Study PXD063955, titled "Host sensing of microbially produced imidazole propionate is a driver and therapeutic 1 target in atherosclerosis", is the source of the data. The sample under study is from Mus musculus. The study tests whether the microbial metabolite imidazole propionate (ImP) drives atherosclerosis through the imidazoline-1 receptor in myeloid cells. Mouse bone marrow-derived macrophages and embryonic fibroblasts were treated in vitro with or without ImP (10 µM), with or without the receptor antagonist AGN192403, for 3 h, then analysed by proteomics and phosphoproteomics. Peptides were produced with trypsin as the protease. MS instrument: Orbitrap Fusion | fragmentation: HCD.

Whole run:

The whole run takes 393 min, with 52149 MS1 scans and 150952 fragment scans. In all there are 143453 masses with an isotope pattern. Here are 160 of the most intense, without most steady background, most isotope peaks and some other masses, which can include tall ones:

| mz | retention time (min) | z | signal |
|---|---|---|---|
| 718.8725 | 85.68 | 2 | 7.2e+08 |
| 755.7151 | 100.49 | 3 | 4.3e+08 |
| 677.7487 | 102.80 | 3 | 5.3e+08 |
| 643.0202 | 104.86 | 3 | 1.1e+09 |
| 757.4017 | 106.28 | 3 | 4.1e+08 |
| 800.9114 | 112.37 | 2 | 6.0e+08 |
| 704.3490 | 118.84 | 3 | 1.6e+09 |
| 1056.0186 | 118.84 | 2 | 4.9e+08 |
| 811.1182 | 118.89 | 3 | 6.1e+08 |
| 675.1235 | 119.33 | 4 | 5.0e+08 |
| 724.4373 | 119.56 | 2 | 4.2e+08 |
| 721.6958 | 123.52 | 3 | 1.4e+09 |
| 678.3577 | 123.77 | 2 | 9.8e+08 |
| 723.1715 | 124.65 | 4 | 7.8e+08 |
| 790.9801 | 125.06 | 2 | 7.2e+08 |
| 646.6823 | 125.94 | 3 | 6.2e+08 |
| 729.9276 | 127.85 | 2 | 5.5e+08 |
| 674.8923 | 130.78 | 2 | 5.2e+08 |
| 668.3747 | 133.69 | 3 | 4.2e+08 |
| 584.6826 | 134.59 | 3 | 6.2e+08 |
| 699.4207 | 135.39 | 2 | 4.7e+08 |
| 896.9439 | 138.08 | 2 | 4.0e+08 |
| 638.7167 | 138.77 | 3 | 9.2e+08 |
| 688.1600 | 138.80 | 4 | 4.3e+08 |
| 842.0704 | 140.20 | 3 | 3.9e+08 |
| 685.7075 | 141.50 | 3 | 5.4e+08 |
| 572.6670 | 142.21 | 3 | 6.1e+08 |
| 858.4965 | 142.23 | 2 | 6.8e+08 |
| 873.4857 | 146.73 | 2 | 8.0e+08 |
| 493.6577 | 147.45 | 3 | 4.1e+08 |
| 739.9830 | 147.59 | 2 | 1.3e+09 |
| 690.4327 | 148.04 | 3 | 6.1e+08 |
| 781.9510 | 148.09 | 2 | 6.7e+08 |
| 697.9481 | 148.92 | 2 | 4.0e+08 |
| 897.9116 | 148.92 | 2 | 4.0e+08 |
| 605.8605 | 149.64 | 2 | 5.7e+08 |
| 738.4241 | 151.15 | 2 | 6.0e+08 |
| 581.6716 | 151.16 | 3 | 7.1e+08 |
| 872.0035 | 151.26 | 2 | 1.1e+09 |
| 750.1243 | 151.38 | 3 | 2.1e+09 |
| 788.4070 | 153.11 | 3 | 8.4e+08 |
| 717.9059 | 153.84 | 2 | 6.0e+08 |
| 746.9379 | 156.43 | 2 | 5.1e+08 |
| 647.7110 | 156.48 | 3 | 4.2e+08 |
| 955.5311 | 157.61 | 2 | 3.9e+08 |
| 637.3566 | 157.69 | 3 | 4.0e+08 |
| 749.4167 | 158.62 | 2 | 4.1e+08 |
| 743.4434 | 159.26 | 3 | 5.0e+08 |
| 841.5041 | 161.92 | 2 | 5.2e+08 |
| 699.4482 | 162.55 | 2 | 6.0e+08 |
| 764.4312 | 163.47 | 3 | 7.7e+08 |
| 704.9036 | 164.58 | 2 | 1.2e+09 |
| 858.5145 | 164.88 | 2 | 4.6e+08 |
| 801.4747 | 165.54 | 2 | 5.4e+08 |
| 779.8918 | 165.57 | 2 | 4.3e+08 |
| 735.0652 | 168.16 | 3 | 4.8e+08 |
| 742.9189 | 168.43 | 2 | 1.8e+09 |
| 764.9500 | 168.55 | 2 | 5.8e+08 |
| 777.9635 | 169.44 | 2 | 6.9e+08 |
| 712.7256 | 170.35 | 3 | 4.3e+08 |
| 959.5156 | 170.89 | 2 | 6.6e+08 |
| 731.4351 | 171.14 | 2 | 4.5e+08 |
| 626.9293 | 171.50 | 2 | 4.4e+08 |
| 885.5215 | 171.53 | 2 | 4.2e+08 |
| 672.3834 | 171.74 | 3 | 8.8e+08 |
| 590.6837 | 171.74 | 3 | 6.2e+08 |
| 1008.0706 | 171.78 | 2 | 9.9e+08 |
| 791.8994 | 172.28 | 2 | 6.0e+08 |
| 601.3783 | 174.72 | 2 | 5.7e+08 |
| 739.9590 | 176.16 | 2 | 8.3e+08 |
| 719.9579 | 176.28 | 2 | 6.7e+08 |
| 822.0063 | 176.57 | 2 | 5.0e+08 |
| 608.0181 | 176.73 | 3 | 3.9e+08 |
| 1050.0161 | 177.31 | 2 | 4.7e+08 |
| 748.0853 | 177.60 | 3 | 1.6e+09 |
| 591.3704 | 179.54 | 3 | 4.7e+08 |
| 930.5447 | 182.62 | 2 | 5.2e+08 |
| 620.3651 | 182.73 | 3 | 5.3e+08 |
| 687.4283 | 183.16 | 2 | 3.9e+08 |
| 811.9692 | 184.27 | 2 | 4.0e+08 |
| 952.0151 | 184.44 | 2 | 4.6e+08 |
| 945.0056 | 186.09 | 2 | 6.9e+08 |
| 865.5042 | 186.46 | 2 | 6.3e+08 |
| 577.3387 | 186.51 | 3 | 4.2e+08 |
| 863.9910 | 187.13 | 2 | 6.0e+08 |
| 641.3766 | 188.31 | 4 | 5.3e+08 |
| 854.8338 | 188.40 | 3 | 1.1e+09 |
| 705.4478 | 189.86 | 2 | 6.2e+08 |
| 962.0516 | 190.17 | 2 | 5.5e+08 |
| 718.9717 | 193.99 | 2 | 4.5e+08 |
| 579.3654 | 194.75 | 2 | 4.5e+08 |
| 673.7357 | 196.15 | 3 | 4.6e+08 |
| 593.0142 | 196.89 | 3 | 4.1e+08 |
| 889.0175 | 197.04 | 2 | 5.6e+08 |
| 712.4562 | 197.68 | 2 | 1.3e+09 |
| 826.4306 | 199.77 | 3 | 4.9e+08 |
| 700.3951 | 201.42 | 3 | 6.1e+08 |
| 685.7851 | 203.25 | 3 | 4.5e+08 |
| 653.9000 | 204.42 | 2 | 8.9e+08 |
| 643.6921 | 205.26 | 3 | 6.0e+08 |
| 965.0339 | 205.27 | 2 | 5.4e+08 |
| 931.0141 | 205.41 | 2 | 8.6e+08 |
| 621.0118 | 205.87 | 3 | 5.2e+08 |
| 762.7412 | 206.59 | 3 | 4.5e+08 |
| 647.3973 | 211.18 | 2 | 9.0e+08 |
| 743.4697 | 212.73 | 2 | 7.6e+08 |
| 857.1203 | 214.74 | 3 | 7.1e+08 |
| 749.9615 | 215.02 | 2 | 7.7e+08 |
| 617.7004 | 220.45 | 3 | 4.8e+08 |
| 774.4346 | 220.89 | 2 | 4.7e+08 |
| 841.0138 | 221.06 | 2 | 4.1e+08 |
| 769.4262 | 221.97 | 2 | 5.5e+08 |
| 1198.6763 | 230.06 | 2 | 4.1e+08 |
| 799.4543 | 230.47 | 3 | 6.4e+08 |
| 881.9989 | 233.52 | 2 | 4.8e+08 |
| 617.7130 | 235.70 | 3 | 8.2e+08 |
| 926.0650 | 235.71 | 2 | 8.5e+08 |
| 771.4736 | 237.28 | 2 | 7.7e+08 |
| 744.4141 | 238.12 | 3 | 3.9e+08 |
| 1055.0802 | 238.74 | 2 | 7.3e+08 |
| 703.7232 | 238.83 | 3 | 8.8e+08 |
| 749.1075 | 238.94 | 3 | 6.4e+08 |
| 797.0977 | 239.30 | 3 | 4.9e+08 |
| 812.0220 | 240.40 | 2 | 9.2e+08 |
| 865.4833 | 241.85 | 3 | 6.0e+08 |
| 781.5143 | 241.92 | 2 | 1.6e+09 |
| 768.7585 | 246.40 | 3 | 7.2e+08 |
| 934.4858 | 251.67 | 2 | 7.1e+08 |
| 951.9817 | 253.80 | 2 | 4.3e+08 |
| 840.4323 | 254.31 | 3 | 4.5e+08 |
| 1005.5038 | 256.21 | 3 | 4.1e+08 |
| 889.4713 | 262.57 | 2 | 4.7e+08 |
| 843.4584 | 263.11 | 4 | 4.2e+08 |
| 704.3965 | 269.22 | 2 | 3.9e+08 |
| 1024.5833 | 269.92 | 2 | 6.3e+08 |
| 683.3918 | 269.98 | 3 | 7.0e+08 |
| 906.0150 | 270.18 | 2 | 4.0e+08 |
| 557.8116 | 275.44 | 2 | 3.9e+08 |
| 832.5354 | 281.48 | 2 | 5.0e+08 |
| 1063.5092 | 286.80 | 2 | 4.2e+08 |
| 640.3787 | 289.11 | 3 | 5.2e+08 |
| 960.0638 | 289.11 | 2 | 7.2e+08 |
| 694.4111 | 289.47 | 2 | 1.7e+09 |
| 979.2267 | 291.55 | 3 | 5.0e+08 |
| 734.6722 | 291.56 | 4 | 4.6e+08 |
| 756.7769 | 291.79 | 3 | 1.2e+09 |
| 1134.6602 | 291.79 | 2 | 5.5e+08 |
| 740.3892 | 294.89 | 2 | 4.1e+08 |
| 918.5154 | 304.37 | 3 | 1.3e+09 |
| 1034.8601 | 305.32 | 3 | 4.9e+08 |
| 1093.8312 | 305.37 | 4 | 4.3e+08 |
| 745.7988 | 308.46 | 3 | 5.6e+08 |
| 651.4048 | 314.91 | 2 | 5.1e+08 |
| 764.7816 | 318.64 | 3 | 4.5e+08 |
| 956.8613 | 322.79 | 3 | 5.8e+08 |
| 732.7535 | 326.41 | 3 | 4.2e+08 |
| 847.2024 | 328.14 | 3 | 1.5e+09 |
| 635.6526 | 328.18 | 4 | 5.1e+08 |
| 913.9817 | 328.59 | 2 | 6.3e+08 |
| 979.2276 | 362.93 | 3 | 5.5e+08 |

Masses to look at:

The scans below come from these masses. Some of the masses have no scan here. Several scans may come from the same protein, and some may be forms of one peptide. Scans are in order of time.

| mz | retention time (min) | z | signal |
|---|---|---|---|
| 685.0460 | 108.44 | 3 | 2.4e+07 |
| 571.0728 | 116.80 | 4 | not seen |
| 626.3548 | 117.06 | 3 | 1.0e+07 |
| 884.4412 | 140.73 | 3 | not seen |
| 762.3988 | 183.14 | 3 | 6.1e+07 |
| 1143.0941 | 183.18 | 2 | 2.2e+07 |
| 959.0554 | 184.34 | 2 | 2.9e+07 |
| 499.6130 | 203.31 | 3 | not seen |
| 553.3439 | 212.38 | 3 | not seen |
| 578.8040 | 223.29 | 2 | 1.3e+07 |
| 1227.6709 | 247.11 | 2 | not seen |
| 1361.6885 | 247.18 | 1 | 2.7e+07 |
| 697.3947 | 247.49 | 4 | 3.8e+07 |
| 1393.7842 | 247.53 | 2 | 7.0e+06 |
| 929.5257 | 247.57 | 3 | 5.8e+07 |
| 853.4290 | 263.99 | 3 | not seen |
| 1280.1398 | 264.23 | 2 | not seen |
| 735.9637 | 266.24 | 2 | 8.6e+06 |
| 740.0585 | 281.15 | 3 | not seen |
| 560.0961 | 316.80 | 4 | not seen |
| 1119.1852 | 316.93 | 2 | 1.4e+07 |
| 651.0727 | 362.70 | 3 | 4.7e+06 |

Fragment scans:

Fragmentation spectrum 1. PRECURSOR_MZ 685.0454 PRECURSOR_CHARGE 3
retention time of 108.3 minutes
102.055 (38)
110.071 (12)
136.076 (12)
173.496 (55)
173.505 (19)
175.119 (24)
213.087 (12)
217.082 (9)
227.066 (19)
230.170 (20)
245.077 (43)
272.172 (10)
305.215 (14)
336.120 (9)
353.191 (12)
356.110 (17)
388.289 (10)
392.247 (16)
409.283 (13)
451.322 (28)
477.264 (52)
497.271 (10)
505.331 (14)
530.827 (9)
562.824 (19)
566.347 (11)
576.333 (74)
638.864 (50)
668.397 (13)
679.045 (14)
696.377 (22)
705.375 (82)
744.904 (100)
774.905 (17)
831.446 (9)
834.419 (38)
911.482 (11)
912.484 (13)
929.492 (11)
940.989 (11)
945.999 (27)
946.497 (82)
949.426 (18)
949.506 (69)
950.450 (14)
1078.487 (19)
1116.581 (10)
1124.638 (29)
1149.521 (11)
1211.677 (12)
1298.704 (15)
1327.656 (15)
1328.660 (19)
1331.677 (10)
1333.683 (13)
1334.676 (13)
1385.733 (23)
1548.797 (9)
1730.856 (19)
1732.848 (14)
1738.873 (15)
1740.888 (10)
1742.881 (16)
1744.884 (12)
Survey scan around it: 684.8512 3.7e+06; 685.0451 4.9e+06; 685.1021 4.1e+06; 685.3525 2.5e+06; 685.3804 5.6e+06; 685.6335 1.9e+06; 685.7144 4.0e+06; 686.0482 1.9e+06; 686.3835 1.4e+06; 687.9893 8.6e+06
Best candidate: (+304.21)-SPSEHSK(+304.21)DMGITR
ID confidence: 0.50
Peak identities:
102.055: Imm-E
110.071: Imm-H
175.119: y1
305.215: intact tag
392.247: b1
562.824: y7++
576.333: b3
705.375: b4
1124.638: y7
1211.677: y8

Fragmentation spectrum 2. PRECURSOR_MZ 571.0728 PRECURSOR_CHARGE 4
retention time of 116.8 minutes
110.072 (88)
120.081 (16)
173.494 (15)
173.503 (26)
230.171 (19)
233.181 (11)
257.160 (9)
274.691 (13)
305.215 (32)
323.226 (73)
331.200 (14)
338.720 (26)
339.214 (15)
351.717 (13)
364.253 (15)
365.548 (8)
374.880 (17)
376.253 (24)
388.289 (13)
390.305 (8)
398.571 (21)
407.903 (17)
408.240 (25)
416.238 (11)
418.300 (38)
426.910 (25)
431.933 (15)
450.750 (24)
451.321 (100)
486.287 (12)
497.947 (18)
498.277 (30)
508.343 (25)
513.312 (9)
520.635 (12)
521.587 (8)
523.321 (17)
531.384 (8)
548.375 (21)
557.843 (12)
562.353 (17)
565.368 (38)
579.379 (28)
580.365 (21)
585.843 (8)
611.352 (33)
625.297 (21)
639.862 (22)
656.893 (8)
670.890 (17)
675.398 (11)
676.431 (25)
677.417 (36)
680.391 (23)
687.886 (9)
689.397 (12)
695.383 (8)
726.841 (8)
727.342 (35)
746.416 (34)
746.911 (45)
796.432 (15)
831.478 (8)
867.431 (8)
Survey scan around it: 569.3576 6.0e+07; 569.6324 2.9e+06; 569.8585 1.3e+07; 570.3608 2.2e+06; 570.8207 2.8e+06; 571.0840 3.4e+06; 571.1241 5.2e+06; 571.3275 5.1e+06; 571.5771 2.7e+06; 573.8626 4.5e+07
Best candidate: (+304.21)-IPRC(+57.02)SQIARAM(+15.99)PEK(+304.21)
ID confidence: 0.45
Peak identities:
305.215: intact tag
339.214: y3++
374.880: y7+++
390.305: a1
416.238: b4++
418.300: b1
450.750: b5-H2O++
451.321: y1
562.353: y2-H2O
580.365: y2
677.417: y3
831.478: b4

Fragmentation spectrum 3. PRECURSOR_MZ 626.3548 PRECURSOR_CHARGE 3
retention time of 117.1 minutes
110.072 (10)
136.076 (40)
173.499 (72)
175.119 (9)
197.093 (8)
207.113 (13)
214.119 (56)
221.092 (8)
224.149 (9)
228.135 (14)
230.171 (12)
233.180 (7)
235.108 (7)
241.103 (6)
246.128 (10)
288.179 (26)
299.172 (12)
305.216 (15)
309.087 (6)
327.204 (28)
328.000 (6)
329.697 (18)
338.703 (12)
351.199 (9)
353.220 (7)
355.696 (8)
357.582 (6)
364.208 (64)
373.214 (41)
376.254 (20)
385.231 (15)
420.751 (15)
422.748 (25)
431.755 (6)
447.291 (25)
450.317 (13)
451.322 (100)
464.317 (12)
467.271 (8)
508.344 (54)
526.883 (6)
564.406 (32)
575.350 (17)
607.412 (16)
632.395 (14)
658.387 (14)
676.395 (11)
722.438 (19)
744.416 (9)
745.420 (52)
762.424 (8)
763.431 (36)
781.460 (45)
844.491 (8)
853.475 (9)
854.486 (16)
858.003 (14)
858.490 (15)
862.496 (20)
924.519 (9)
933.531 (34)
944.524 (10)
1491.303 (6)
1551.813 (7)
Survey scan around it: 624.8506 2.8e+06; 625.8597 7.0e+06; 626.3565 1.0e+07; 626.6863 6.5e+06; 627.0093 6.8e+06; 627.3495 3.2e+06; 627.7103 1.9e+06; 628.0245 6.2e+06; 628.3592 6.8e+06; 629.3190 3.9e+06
Best candidate: (+304.21)-AAQTSVAYGC(+57.02)IK(+304.21)
ID confidence: 0.99
Peak identities:
136.076: Imm-Y
305.216: intact tag
376.254: b1
447.291: b2
451.322: y1
564.406: y2
575.350: b3
658.387: b4-H2O
676.395: b4
745.420: b5-H2O
763.431: b5
781.460: y4
844.491: b6-H2O
862.496: b6
933.531: b7
944.524: y5

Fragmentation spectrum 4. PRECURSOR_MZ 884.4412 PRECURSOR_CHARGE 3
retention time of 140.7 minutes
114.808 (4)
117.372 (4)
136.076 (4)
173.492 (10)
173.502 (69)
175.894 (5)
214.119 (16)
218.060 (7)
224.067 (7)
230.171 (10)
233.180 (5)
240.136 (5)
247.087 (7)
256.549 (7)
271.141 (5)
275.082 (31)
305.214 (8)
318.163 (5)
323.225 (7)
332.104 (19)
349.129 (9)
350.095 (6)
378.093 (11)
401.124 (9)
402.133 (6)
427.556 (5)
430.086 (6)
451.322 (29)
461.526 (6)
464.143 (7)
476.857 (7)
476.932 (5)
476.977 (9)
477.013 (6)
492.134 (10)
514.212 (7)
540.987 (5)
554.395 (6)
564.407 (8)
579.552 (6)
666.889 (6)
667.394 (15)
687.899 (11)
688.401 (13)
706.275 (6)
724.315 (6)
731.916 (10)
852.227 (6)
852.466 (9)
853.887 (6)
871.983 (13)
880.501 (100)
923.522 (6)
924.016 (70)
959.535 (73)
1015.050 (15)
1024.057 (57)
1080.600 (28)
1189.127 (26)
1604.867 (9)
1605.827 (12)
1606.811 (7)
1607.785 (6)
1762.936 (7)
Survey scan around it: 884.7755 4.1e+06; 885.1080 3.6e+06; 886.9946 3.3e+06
Best candidate: NC(+57.02)GC(+57.02)LEASPSLEQLREENLK(+304.21)
ID confidence: 0.99
Peak identities:
218.060: internal C(+57.02)G
247.087: a2
275.082: b2
305.214: intact tag
332.104: b3
378.093: internal C(+57.02)GC(+57.02)
451.322: y1
464.143: a4
492.134: b4
564.407: y2
667.394: y8++
731.916: y9++
871.983: y12-NH3++
880.501: y12++
924.016: y13++
959.535: y14++
1015.050: y15-H2O++
1024.057: y15++
1080.600: y16++
1189.127: y18++

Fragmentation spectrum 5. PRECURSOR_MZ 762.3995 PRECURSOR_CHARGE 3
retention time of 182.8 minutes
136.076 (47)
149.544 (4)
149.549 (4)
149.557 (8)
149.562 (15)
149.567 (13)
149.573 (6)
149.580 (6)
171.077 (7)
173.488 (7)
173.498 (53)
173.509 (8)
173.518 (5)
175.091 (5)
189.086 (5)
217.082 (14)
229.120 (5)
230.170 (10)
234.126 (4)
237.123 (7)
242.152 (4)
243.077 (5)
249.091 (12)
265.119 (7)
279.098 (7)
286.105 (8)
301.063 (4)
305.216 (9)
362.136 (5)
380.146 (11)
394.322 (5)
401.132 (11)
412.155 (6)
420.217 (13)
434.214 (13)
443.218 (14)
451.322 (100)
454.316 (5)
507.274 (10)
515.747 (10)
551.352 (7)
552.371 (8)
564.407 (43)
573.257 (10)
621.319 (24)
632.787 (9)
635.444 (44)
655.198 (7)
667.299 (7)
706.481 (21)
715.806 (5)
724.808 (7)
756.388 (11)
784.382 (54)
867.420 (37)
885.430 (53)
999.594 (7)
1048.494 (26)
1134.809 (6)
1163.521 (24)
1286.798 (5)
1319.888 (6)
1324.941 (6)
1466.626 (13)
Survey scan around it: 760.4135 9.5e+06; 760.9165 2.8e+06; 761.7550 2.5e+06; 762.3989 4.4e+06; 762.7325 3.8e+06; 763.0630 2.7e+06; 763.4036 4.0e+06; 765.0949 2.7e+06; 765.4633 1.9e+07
Best candidate: (+304.21)-SDGGYTYDTSDLAAIK(+304.21)
ID confidence: 0.99
Peak identities:
136.076: Imm-Y
171.077: internal TS-H2O
189.086: internal TS
217.082: internal DT
229.120: internal DL
237.123: internal YT-CO
265.119: internal YT
279.098: internal YD
305.216: intact tag
362.136: internal TYD-H2O
380.146: internal TYD
451.322: y1
507.274: b2
564.407: y2
621.319: b4
635.444: y3
706.481: y4
756.388: a5
784.382: b5
867.420: b6-H2O
885.430: b6
1048.494: b7
1163.521: b8
1466.626: b11

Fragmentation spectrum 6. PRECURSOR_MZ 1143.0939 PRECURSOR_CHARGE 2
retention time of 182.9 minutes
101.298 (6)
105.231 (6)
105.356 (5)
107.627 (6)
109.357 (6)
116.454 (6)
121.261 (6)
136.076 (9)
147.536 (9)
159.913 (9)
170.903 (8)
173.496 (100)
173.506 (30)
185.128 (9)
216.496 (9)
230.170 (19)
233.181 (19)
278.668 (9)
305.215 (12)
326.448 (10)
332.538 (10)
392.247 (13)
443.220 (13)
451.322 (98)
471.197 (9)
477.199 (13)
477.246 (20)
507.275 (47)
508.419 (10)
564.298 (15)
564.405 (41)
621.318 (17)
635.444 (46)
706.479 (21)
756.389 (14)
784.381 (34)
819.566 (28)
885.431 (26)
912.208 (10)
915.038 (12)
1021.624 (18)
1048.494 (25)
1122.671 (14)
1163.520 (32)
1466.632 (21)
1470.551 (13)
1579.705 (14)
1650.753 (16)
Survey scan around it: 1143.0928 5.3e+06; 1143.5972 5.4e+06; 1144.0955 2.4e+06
Same neutral mass as scan 5, at another charge and at about the same time. The peaks in common include that scan's b6, b7, b8, b11, y1, y2, y3 and y4.
Best candidate: (+304.21)-SDGGYTYDTSDLAAIK(+304.21)
ID confidence: 0.99
Peak identities:
136.076: Imm-Y
185.128: internal LA
305.215: intact tag
392.247: b1
451.322: y1
507.275: b2
564.298: b3
564.405: y2
621.318: b4
635.444: y3
706.479: y4
756.389: a5
784.381: b5
819.566: y5
885.431: b6
1021.624: y7
1048.494: b7
1122.671: y8
1163.520: b8
1466.632: b11
1579.705: b12
1650.753: b13

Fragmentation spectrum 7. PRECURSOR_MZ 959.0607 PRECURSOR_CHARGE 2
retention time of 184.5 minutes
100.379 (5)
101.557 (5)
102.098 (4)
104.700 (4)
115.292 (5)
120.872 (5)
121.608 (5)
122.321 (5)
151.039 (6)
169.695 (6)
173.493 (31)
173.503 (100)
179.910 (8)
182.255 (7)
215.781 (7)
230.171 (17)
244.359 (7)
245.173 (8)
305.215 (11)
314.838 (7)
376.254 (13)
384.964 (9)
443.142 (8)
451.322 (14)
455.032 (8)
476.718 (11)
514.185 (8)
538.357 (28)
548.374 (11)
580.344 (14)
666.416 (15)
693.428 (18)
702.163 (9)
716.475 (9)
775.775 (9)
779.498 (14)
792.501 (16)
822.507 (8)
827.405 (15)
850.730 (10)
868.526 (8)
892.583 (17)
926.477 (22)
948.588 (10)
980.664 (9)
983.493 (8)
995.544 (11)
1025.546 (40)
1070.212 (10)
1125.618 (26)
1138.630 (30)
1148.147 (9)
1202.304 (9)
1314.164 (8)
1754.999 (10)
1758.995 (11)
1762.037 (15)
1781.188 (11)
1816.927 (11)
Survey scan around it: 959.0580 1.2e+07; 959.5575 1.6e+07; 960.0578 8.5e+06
Best candidate: (+304.21)-AYQC(+57.02)VVLLQSK(+304.21)
ID confidence: 0.99
Peak identities:
305.215: intact tag
376.254: b1
451.322: y1
538.357: y2
666.416: y3
779.498: y4
827.405: b4
892.583: y5
926.477: b5
1025.546: b6
1138.630: b7
Another precursor seems to contribute: (+304.21)-GFALVGVGSEASSK(+304.21) [z=2] - b3 580.344, b4 693.428, b5 792.501, b7 948.588, y9 1125.618

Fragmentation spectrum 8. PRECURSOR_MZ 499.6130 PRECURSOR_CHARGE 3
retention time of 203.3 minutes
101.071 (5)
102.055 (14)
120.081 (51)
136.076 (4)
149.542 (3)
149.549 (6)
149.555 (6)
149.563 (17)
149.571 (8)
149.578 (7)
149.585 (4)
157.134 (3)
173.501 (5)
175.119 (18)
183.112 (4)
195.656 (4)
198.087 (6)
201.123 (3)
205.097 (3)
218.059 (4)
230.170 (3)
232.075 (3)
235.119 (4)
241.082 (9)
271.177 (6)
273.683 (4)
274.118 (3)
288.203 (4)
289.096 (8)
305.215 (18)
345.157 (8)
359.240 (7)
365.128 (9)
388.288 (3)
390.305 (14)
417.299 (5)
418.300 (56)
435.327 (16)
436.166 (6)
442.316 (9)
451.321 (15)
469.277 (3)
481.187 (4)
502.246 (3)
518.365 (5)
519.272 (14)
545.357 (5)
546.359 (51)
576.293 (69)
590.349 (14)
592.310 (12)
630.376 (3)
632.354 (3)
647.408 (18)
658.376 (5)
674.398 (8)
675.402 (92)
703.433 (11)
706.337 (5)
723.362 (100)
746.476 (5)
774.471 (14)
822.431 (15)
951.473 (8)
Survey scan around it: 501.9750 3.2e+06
Best candidate: (+304.21)-LQEVFGC(+57.02)AIR
ID confidence: 0.99
Peak identities:
101.071: Imm-Q
102.055: Imm-E
120.081: Imm-F
175.119: y1
205.097: internal FG
218.059: internal GC(+57.02)
232.075: internal C(+57.02)A
271.177: y2-NH3
288.203: y2
289.096: internal GC(+57.02)A
305.215: intact tag
359.240: y3
365.128: internal FGC(+57.02)
390.305: a1
418.300: b1
436.166: internal FGC(+57.02)A
502.246: y4-NH3
518.365: a2
519.272: y4
546.359: b2
576.293: y5
647.408: a3
658.376: b3-NH3
675.402: b3
706.337: y6-NH3
723.362: y6
746.476: a4
774.471: b4
822.431: y7
951.473: y8

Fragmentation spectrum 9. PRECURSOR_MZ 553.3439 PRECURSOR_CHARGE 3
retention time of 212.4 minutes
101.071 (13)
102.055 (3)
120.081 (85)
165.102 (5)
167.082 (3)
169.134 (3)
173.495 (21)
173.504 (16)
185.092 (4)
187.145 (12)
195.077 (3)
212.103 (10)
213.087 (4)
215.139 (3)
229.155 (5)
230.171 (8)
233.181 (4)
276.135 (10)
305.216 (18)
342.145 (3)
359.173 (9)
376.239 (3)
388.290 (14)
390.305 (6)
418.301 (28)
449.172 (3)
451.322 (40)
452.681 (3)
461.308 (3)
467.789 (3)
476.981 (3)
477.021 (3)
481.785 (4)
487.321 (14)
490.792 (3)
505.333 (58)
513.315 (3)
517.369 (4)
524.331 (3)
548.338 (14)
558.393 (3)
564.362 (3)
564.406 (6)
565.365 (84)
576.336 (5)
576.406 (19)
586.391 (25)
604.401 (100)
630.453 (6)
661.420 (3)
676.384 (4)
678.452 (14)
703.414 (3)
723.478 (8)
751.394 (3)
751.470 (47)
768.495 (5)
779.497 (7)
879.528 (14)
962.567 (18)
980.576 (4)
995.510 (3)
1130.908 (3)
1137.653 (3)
Best candidate: (+304.21)-LSVFQTINK(+304.21)
ID confidence: 0.99
Peak identities:
101.071: Imm-Q
120.081: Imm-F
187.145: internal TI-CO
215.139: internal TI
276.135: internal FQ
305.216: intact tag
390.305: a1
418.301: b1
451.322: y1
487.321: b2-H2O
505.333: b2
548.338: y2-NH3
565.365: y2
576.406: a3
586.391: b3-H2O
604.401: b3
661.420: y3-NH3
678.452: y3
723.478: a4
751.470: b4
779.497: y4
879.528: b5
962.567: b6-H2O
980.576: b6

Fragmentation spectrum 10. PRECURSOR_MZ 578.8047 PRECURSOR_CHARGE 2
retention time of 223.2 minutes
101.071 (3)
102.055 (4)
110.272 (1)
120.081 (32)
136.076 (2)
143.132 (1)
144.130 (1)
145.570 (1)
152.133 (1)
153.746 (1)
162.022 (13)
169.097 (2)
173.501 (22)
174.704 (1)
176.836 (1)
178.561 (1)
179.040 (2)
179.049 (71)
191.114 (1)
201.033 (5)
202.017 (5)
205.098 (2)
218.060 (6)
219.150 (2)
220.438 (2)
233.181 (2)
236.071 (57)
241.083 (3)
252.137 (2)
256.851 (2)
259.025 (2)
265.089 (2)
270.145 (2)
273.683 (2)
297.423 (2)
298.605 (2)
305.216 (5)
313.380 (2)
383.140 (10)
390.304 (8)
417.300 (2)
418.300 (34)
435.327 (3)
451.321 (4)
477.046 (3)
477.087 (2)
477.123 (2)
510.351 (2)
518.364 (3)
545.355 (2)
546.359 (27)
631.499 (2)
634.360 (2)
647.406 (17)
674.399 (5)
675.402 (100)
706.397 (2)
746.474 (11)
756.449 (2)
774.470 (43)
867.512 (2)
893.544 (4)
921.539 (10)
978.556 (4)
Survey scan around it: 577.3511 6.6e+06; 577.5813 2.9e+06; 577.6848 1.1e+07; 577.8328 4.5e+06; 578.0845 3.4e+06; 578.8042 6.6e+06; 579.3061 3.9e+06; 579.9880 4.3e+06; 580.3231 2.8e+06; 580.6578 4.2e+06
Relative to scan 8, the neutral mass is about 340.22 Da lighter. Recurring here: scan 8's b1, b2, b3 and b4. Moved by the same mass: that scan's y4 to 179.049 (y1 here), y5 to 236.071 (y2 here), y6 to 383.140 (y3 here).
Best candidate: (+304.21)-LQEVFGC(+57.02)
ID confidence: 0.98
Peak identities:
101.071: Imm-Q
102.055: Imm-E
120.081: Imm-F
179.049: y1
205.098: internal FG
218.060: y2-H2O
236.071: y2
305.216: intact tag
383.140: y3
390.304: a1
418.300: b1
518.364: a2
546.359: b2
647.406: a3
675.402: b3
746.474: a4
774.470: b4
893.544: a5
921.539: b5
978.556: b6

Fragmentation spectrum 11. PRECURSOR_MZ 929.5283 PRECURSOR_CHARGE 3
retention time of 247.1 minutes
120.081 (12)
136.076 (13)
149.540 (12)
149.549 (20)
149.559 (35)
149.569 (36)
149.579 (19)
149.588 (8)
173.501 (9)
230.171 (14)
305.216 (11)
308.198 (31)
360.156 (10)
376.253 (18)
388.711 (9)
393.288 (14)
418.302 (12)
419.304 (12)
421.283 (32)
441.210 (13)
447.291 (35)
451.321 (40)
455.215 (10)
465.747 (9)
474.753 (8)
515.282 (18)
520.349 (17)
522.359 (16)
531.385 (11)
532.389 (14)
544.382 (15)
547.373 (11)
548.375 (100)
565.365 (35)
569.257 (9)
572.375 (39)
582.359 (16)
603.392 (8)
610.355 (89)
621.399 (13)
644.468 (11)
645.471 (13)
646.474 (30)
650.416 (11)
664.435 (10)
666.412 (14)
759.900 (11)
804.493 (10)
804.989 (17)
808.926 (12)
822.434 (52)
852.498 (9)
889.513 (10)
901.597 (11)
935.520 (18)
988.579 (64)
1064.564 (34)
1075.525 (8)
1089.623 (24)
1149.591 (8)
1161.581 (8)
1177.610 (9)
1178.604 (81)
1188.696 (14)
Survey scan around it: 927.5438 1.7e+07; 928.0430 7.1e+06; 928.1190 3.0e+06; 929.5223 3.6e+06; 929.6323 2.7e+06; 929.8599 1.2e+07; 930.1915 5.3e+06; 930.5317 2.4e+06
Best candidate: (+304.21)-AAYPDLENPPLIVTPSQQPK(+304.21)
ID confidence: 0.99
Peak identities:
136.076: Imm-Y
305.216: intact tag
308.198: internal PPL
376.253: b1
421.283: internal PPLI
441.210: internal PSQQ
447.291: b2
451.321: y1
455.215: internal PDLE
520.349: internal PPLIV
548.375: y2
569.257: internal PDLEN
582.359: a3
610.355: b3
621.399: internal PPLIVT
804.493: y4
804.989: y12++
822.434: b5
935.520: b6
988.579: y6
1064.564: b7
1089.623: y7
1161.581: b8-NH3
1178.604: b8
1188.696: y8
Another precursor seems to contribute: (+304.21)-GPIPGYGSGFSSGGMDYGMVGGK(+304.21) [z=3] - y3 565.365, b3 572.375, y4 664.435, y6 852.498, b6 889.513

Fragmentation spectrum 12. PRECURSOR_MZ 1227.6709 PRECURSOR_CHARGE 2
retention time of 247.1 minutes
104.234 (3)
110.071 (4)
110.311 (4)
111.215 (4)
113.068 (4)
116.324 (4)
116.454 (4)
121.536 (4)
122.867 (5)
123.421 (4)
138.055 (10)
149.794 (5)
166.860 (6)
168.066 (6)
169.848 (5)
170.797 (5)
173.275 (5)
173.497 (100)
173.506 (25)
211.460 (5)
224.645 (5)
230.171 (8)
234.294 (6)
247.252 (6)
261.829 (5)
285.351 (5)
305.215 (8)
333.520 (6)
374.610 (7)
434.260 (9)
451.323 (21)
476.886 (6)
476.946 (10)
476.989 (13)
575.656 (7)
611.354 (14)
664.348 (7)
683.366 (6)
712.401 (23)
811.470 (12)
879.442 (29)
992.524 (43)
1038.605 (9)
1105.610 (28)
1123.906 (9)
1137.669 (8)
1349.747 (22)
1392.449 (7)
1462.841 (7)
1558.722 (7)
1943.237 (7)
Best candidate: (+304.21)-ETESQLLPDVGAVVTC(+57.02)K(+304.21)
ID confidence: 0.99
Peak identities:
305.215: intact tag
434.260: b1
451.323: y1
611.354: y2
664.348: b3
712.401: y3
811.470: y4
879.442: b5
992.524: b6
1038.605: y7
1105.610: b7
1137.669: y8
1349.747: y10
1462.841: y11

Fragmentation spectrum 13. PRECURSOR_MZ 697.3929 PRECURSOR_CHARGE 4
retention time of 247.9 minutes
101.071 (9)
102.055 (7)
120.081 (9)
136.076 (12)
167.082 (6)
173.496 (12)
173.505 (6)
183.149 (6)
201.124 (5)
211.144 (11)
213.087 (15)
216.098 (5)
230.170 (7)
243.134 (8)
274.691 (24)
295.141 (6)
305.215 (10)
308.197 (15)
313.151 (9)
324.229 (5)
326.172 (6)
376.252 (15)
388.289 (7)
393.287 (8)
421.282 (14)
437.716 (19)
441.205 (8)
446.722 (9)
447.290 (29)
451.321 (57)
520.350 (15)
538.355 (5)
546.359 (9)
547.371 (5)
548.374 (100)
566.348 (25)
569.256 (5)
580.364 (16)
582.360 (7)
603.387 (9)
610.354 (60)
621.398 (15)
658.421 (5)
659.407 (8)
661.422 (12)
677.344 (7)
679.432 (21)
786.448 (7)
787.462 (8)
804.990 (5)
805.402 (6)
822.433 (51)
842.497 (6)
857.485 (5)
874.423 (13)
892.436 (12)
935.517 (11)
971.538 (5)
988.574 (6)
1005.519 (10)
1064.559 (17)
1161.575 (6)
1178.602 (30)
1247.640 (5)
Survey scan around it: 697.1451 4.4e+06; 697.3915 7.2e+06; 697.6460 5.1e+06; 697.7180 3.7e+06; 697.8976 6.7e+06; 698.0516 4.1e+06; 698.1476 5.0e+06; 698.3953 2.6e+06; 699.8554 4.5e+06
Same neutral mass as scan 11, in a different charge state. Shared peaks include that scan's b5, b6, b7, b8, y1, y2, y6 and y12++.
Best candidate: (+304.21)-AAYPDLENPPLIVTPSQQPK(+304.21)
ID confidence: 0.99
Peak identities:
101.071: Imm-Q
102.055: Imm-E
136.076: Imm-Y
183.149: internal PL-CO
201.124: internal VT
211.144: internal PL
213.087: internal PD
216.098: internal SQ
243.134: internal LE
274.691: y2++
295.141: internal PSQ-H2O
305.215: intact tag
308.197: internal PPL
313.151: internal PSQ
324.229: internal PLI
326.172: internal PDL
376.252: b1
421.282: internal PPLI
447.290: b2
451.321: y1
520.350: internal PPLIV
548.374: y2
569.256: internal PDLEN
582.360: a3
610.354: b3
621.398: internal PPLIVT
658.421: y3-H2O
659.407: y3-NH3
787.462: y4-NH3
804.990: y12++
822.433: b5
935.517: b6
988.574: y6
1064.559: b7
1161.575: b8-NH3
1178.602: b8
Another precursor seems to contribute: (+304.21)-ENEQSLLEYLDK(+304.21) [z=3] - y2 566.348, b3 677.344, y3 679.432, b4 805.402, y4 842.497, b5 892.436, y5 971.538, b6 1005.519, b8 1247.640

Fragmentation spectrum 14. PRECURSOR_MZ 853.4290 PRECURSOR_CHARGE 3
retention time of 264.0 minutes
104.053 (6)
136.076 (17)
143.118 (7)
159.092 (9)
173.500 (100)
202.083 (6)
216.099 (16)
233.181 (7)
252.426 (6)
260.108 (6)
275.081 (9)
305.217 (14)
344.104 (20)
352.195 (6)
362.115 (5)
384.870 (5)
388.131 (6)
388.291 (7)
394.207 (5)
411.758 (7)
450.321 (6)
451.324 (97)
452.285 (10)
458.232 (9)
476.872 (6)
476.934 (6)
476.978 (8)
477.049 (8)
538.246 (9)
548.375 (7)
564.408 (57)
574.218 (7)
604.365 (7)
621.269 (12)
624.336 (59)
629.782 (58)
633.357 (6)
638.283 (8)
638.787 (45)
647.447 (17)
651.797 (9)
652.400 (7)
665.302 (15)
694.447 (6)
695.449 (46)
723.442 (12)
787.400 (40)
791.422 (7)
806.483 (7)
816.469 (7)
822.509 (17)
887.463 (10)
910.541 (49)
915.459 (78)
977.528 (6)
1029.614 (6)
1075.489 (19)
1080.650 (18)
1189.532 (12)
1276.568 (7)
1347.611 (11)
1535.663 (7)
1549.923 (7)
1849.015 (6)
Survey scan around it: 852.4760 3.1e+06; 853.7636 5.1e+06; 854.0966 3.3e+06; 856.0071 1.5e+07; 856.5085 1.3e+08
Best candidate: (+304.21)-FGDYQC(+57.02)NSAMGISQMLK(+304.21)
ID confidence: 0.99
Peak identities:
104.053: Imm-M
136.076: Imm-Y
202.083: internal NS
216.099: internal SQ
260.108: internal QM
275.081: internal C(+57.02)N
305.217: intact tag
344.104: internal C(+57.02)NS-H2O
362.115: internal C(+57.02)NS
451.324: y1
452.285: b1
564.408: y2
624.336: b3
633.357: y9-NH3++
695.449: y3
787.400: b4
806.483: y4-NH3
887.463: a5
910.541: y5
915.459: b5
1075.489: b6
1080.650: y7
1189.532: b7
1276.568: b8
1347.611: b9
1535.663: b11

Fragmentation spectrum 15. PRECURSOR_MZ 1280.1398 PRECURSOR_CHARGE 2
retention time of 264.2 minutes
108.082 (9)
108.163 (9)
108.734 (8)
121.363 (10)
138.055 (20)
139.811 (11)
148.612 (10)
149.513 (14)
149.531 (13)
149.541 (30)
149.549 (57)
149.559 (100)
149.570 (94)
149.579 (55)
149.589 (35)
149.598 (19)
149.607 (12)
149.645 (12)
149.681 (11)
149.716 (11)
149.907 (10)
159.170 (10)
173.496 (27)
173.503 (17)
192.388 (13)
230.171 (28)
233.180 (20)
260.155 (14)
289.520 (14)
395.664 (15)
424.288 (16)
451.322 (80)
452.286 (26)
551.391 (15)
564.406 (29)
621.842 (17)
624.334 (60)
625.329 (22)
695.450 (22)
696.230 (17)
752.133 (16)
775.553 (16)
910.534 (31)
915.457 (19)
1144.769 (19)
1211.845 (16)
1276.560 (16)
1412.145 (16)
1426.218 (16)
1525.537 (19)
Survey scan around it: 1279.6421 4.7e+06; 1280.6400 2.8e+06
Best candidate: (+304.21)-FGDYQC(+57.02)NSAMGISQMLK(+304.21) as its M+1 isotope
ID confidence: 0.99
Peak identities:
424.288: a1
451.322: y1
452.286: b1
564.406: y2
624.334: b3
695.450: y3
910.534: y5
915.457: b5
1276.560: b8

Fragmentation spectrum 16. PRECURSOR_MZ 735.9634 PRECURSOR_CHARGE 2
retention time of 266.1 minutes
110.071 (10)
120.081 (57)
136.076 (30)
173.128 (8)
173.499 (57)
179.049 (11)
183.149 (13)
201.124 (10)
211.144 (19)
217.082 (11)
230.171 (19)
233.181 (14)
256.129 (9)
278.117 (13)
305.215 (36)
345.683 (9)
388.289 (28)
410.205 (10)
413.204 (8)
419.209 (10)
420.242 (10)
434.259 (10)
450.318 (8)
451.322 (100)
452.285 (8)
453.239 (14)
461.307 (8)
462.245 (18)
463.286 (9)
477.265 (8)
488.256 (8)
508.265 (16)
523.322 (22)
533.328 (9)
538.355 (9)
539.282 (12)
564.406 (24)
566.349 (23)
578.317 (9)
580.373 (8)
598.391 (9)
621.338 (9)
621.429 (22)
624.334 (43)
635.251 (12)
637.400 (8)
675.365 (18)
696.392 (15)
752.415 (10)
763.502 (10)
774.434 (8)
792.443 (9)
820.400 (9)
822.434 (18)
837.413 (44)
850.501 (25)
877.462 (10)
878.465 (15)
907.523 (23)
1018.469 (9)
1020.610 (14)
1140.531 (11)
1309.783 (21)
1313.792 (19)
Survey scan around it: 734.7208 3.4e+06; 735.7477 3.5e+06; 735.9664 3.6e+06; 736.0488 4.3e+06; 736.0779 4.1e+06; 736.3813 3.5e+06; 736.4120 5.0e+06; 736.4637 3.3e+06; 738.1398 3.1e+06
Best candidate: (+304.21)-GFDILGIK(+304.21)
ID confidence: 0.90
Peak identities:
120.081: Imm-F
305.215: intact tag
451.322: y1
564.406: y2
621.429: y3
624.334: b3
850.501: b5
907.523: b6
1020.610: b7

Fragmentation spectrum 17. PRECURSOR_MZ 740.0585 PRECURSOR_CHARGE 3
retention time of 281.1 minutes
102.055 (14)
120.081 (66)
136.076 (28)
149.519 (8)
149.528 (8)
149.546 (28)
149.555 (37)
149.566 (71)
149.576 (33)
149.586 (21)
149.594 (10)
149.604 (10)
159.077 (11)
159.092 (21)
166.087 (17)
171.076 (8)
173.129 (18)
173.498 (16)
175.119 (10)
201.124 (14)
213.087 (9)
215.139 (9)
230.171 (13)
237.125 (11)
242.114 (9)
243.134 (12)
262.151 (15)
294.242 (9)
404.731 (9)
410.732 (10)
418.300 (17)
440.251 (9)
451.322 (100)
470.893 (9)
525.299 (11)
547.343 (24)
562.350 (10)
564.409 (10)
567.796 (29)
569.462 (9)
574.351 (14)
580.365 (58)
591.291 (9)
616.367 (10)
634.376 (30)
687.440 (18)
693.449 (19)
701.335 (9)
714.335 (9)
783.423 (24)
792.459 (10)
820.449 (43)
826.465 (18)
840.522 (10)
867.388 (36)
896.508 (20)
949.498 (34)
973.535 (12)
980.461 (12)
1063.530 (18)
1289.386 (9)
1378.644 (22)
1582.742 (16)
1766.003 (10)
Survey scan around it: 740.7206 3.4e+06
Best candidate: (+304.21)-IESWENAEDFLEK(+304.21)
ID confidence: 0.99
Peak identities:
102.055: Imm-E
120.081: Imm-F
159.092: Imm-W
418.300: b1
451.322: y1
547.343: b2
562.350: y2-H2O
580.365: y2
616.367: b3-H2O
634.376: b3
693.449: y3
792.459: a4
820.449: b4
840.522: y4
949.498: b5
1378.644: b9

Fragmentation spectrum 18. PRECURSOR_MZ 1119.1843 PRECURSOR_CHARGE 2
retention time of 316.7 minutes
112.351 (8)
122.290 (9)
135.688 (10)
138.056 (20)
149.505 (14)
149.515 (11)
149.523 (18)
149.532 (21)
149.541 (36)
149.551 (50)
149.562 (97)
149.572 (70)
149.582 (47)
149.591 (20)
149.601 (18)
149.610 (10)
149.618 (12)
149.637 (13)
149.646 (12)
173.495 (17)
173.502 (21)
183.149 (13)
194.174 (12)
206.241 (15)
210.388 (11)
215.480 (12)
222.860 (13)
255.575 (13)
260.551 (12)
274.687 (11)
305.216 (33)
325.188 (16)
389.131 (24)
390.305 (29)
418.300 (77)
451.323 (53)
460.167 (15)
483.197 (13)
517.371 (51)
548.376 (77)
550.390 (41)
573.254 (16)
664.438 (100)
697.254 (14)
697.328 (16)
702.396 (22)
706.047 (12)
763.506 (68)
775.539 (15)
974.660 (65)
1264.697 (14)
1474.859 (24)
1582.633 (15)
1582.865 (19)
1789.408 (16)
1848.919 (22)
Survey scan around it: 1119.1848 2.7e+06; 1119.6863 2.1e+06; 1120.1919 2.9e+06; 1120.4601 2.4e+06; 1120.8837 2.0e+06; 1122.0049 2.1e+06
Best candidate: (+304.21)-IVFVPGC(+57.02)SVPLTIVK(+304.21)
ID confidence: 0.99
Peak identities:
305.216: intact tag
390.305: a1
418.300: b1
451.323: y1
517.371: b2
550.390: y2
664.438: b3
763.506: b4
974.660: y6
1474.859: y11

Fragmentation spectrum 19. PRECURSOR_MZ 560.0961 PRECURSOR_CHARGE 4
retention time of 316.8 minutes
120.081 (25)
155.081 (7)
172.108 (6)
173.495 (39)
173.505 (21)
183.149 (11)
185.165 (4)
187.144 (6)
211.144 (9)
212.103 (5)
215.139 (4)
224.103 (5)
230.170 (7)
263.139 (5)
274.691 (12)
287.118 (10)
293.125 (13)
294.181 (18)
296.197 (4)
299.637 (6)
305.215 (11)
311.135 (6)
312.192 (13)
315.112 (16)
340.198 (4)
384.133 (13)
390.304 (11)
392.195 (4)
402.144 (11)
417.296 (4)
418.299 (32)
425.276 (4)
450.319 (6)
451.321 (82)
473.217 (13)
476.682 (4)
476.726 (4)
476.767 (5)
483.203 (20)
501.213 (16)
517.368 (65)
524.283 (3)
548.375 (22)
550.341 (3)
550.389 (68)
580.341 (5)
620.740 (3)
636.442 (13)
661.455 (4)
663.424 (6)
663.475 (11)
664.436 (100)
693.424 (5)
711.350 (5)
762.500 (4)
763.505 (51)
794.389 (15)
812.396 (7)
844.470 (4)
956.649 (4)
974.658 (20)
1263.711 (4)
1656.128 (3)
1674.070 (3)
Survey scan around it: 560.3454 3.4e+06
Same neutral mass as scan 18, in a different charge state and at about the same time. The peaks in common include scan 18's b1, b2, b3, b4, y1, y2 and y6.
Best candidate: (+304.21)-IVFVPGC(+57.02)SVPLTIVK(+304.21)
ID confidence: 0.99
Peak identities:
120.081: Imm-F
155.081: internal PG
183.149: internal PL-CO
187.144: internal LT-CO
211.144: internal PL
215.139: internal LT
294.181: internal PLT-H2O
305.215: intact tag
312.192: internal PLT
315.112: internal PGC(+57.02)
390.304: a1
402.144: internal PGC(+57.02)S
418.299: b1
425.276: internal PLTI
451.321: y1
501.213: internal PGC(+57.02)SV
517.368: b2
550.389: y2
636.442: a3
663.475: y3
664.436: b3
763.505: b4
956.649: y6-H2O
974.658: y6
1263.711: b9

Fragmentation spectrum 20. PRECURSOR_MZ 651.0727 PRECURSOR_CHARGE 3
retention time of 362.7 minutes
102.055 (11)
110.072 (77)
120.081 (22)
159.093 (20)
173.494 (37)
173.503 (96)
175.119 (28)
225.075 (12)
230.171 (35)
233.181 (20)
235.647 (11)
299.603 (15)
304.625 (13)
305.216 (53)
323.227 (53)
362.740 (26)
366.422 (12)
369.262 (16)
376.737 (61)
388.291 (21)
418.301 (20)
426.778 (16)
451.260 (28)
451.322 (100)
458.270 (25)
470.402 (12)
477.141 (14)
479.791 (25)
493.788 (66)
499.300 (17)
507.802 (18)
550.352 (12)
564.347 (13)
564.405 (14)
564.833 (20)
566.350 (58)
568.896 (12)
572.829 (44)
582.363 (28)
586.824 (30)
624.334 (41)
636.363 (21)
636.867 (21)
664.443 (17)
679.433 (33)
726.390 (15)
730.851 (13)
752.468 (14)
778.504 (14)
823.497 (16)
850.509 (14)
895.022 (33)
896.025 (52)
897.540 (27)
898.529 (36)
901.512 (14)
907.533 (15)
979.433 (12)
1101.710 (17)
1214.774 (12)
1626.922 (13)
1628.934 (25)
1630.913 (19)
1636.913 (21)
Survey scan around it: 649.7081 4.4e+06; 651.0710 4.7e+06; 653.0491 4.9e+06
Compared with scan 16, the neutral mass is about 480.28 Da heavier. Shared peaks include that scan's b3, b5 and b6. Shifted by that mass: scan 16's y3 to 1101.710 (y7 here).
Best candidate: (+304.21)-GFDILGIK(+304.21)PVQR
ID confidence: 0.90
Peak identities:
120.081: Imm-F
175.119: y1
305.216: intact tag
499.300: y4
624.334: b3
664.443: y9++
850.509: b5
907.533: b6
1101.710: y7

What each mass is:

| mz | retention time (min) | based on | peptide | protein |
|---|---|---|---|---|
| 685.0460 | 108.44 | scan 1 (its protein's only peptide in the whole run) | (+304.21)-SPSEHSK(+304.21)DMGITR (uncertain) | Tmem117, if the peptide is right (rests on one peptide) |
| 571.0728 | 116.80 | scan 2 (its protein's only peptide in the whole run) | (+304.21)-IPRC(+57.02)SQIARAM(+15.99)PEK(+304.21) (only a guess) | Gnas, if the peptide is right (rests on one peptide) |
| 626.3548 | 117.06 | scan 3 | (+304.21)-AAQTSVAYGC(+57.02)IK(+304.21) | Rars1 |
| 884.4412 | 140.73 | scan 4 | NC(+57.02)GC(+57.02)LEASPSLEQLREENLK(+304.21) | Rars1 |
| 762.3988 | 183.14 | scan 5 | (+304.21)-SDGGYTYDTSDLAAIK(+304.21) | Rars1 |
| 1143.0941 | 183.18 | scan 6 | (+304.21)-SDGGYTYDTSDLAAIK(+304.21) | Rars1 |
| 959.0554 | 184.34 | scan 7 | (+304.21)-AYQC(+57.02)VVLLQSK(+304.21) | Rars1 |
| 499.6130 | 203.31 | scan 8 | (+304.21)-LQEVFGC(+57.02)AIR | Rars1 |
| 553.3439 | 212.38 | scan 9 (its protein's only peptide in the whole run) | (+304.21)-LSVFQTINK(+304.21) | Slc16a1 (rests on one peptide) |
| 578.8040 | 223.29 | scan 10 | (+304.21)-LQEVFGC(+57.02) | Rars1 |
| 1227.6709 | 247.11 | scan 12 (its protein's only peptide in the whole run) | (+304.21)-ETESQLLPDVGAVVTC(+57.02)K(+304.21) | Exosc1 (rests on one peptide) |
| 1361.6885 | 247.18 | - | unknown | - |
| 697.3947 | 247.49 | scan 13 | (+304.21)-AAYPDLENPPLIVTPSQQPK(+304.21) | Rars1 |
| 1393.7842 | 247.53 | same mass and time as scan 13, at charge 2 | (+304.21)-AAYPDLENPPLIVTPSQQPK(+304.21) | Rars1 |
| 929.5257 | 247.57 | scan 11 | (+304.21)-AAYPDLENPPLIVTPSQQPK(+304.21) | Rars1 |
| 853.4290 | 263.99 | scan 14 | (+304.21)-FGDYQC(+57.02)NSAMGISQMLK(+304.21) | Rars1 |
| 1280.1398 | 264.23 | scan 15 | (+304.21)-FGDYQC(+57.02)NSAMGISQMLK(+304.21) as its M+1 isotope | Rars1 |
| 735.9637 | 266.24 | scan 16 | (+304.21)-GFDILGIK(+304.21) | Rars1 |
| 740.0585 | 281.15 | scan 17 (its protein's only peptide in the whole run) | (+304.21)-IESWENAEDFLEK(+304.21) | Gnl2 (rests on one peptide) |
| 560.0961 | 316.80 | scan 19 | (+304.21)-IVFVPGC(+57.02)SVPLTIVK(+304.21) | Rars1 |
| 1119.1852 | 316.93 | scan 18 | (+304.21)-IVFVPGC(+57.02)SVPLTIVK(+304.21) | Rars1 |
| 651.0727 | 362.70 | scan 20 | (+304.21)-GFDILGIK(+304.21)PVQR | Rars1 |

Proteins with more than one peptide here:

- Scans 3, 4, 5, 6, 7, 8, 10, 11, 13, 14, 15, 16, 18, 19 and 20: 11 peptides of Arginine--tRNA ligase, cytoplasmic (Rars1, Q9D0I9). These scans cover residues 31-50, 80-126, 290-300, 363-393, 493-504 and 648-659 of its 660 residues.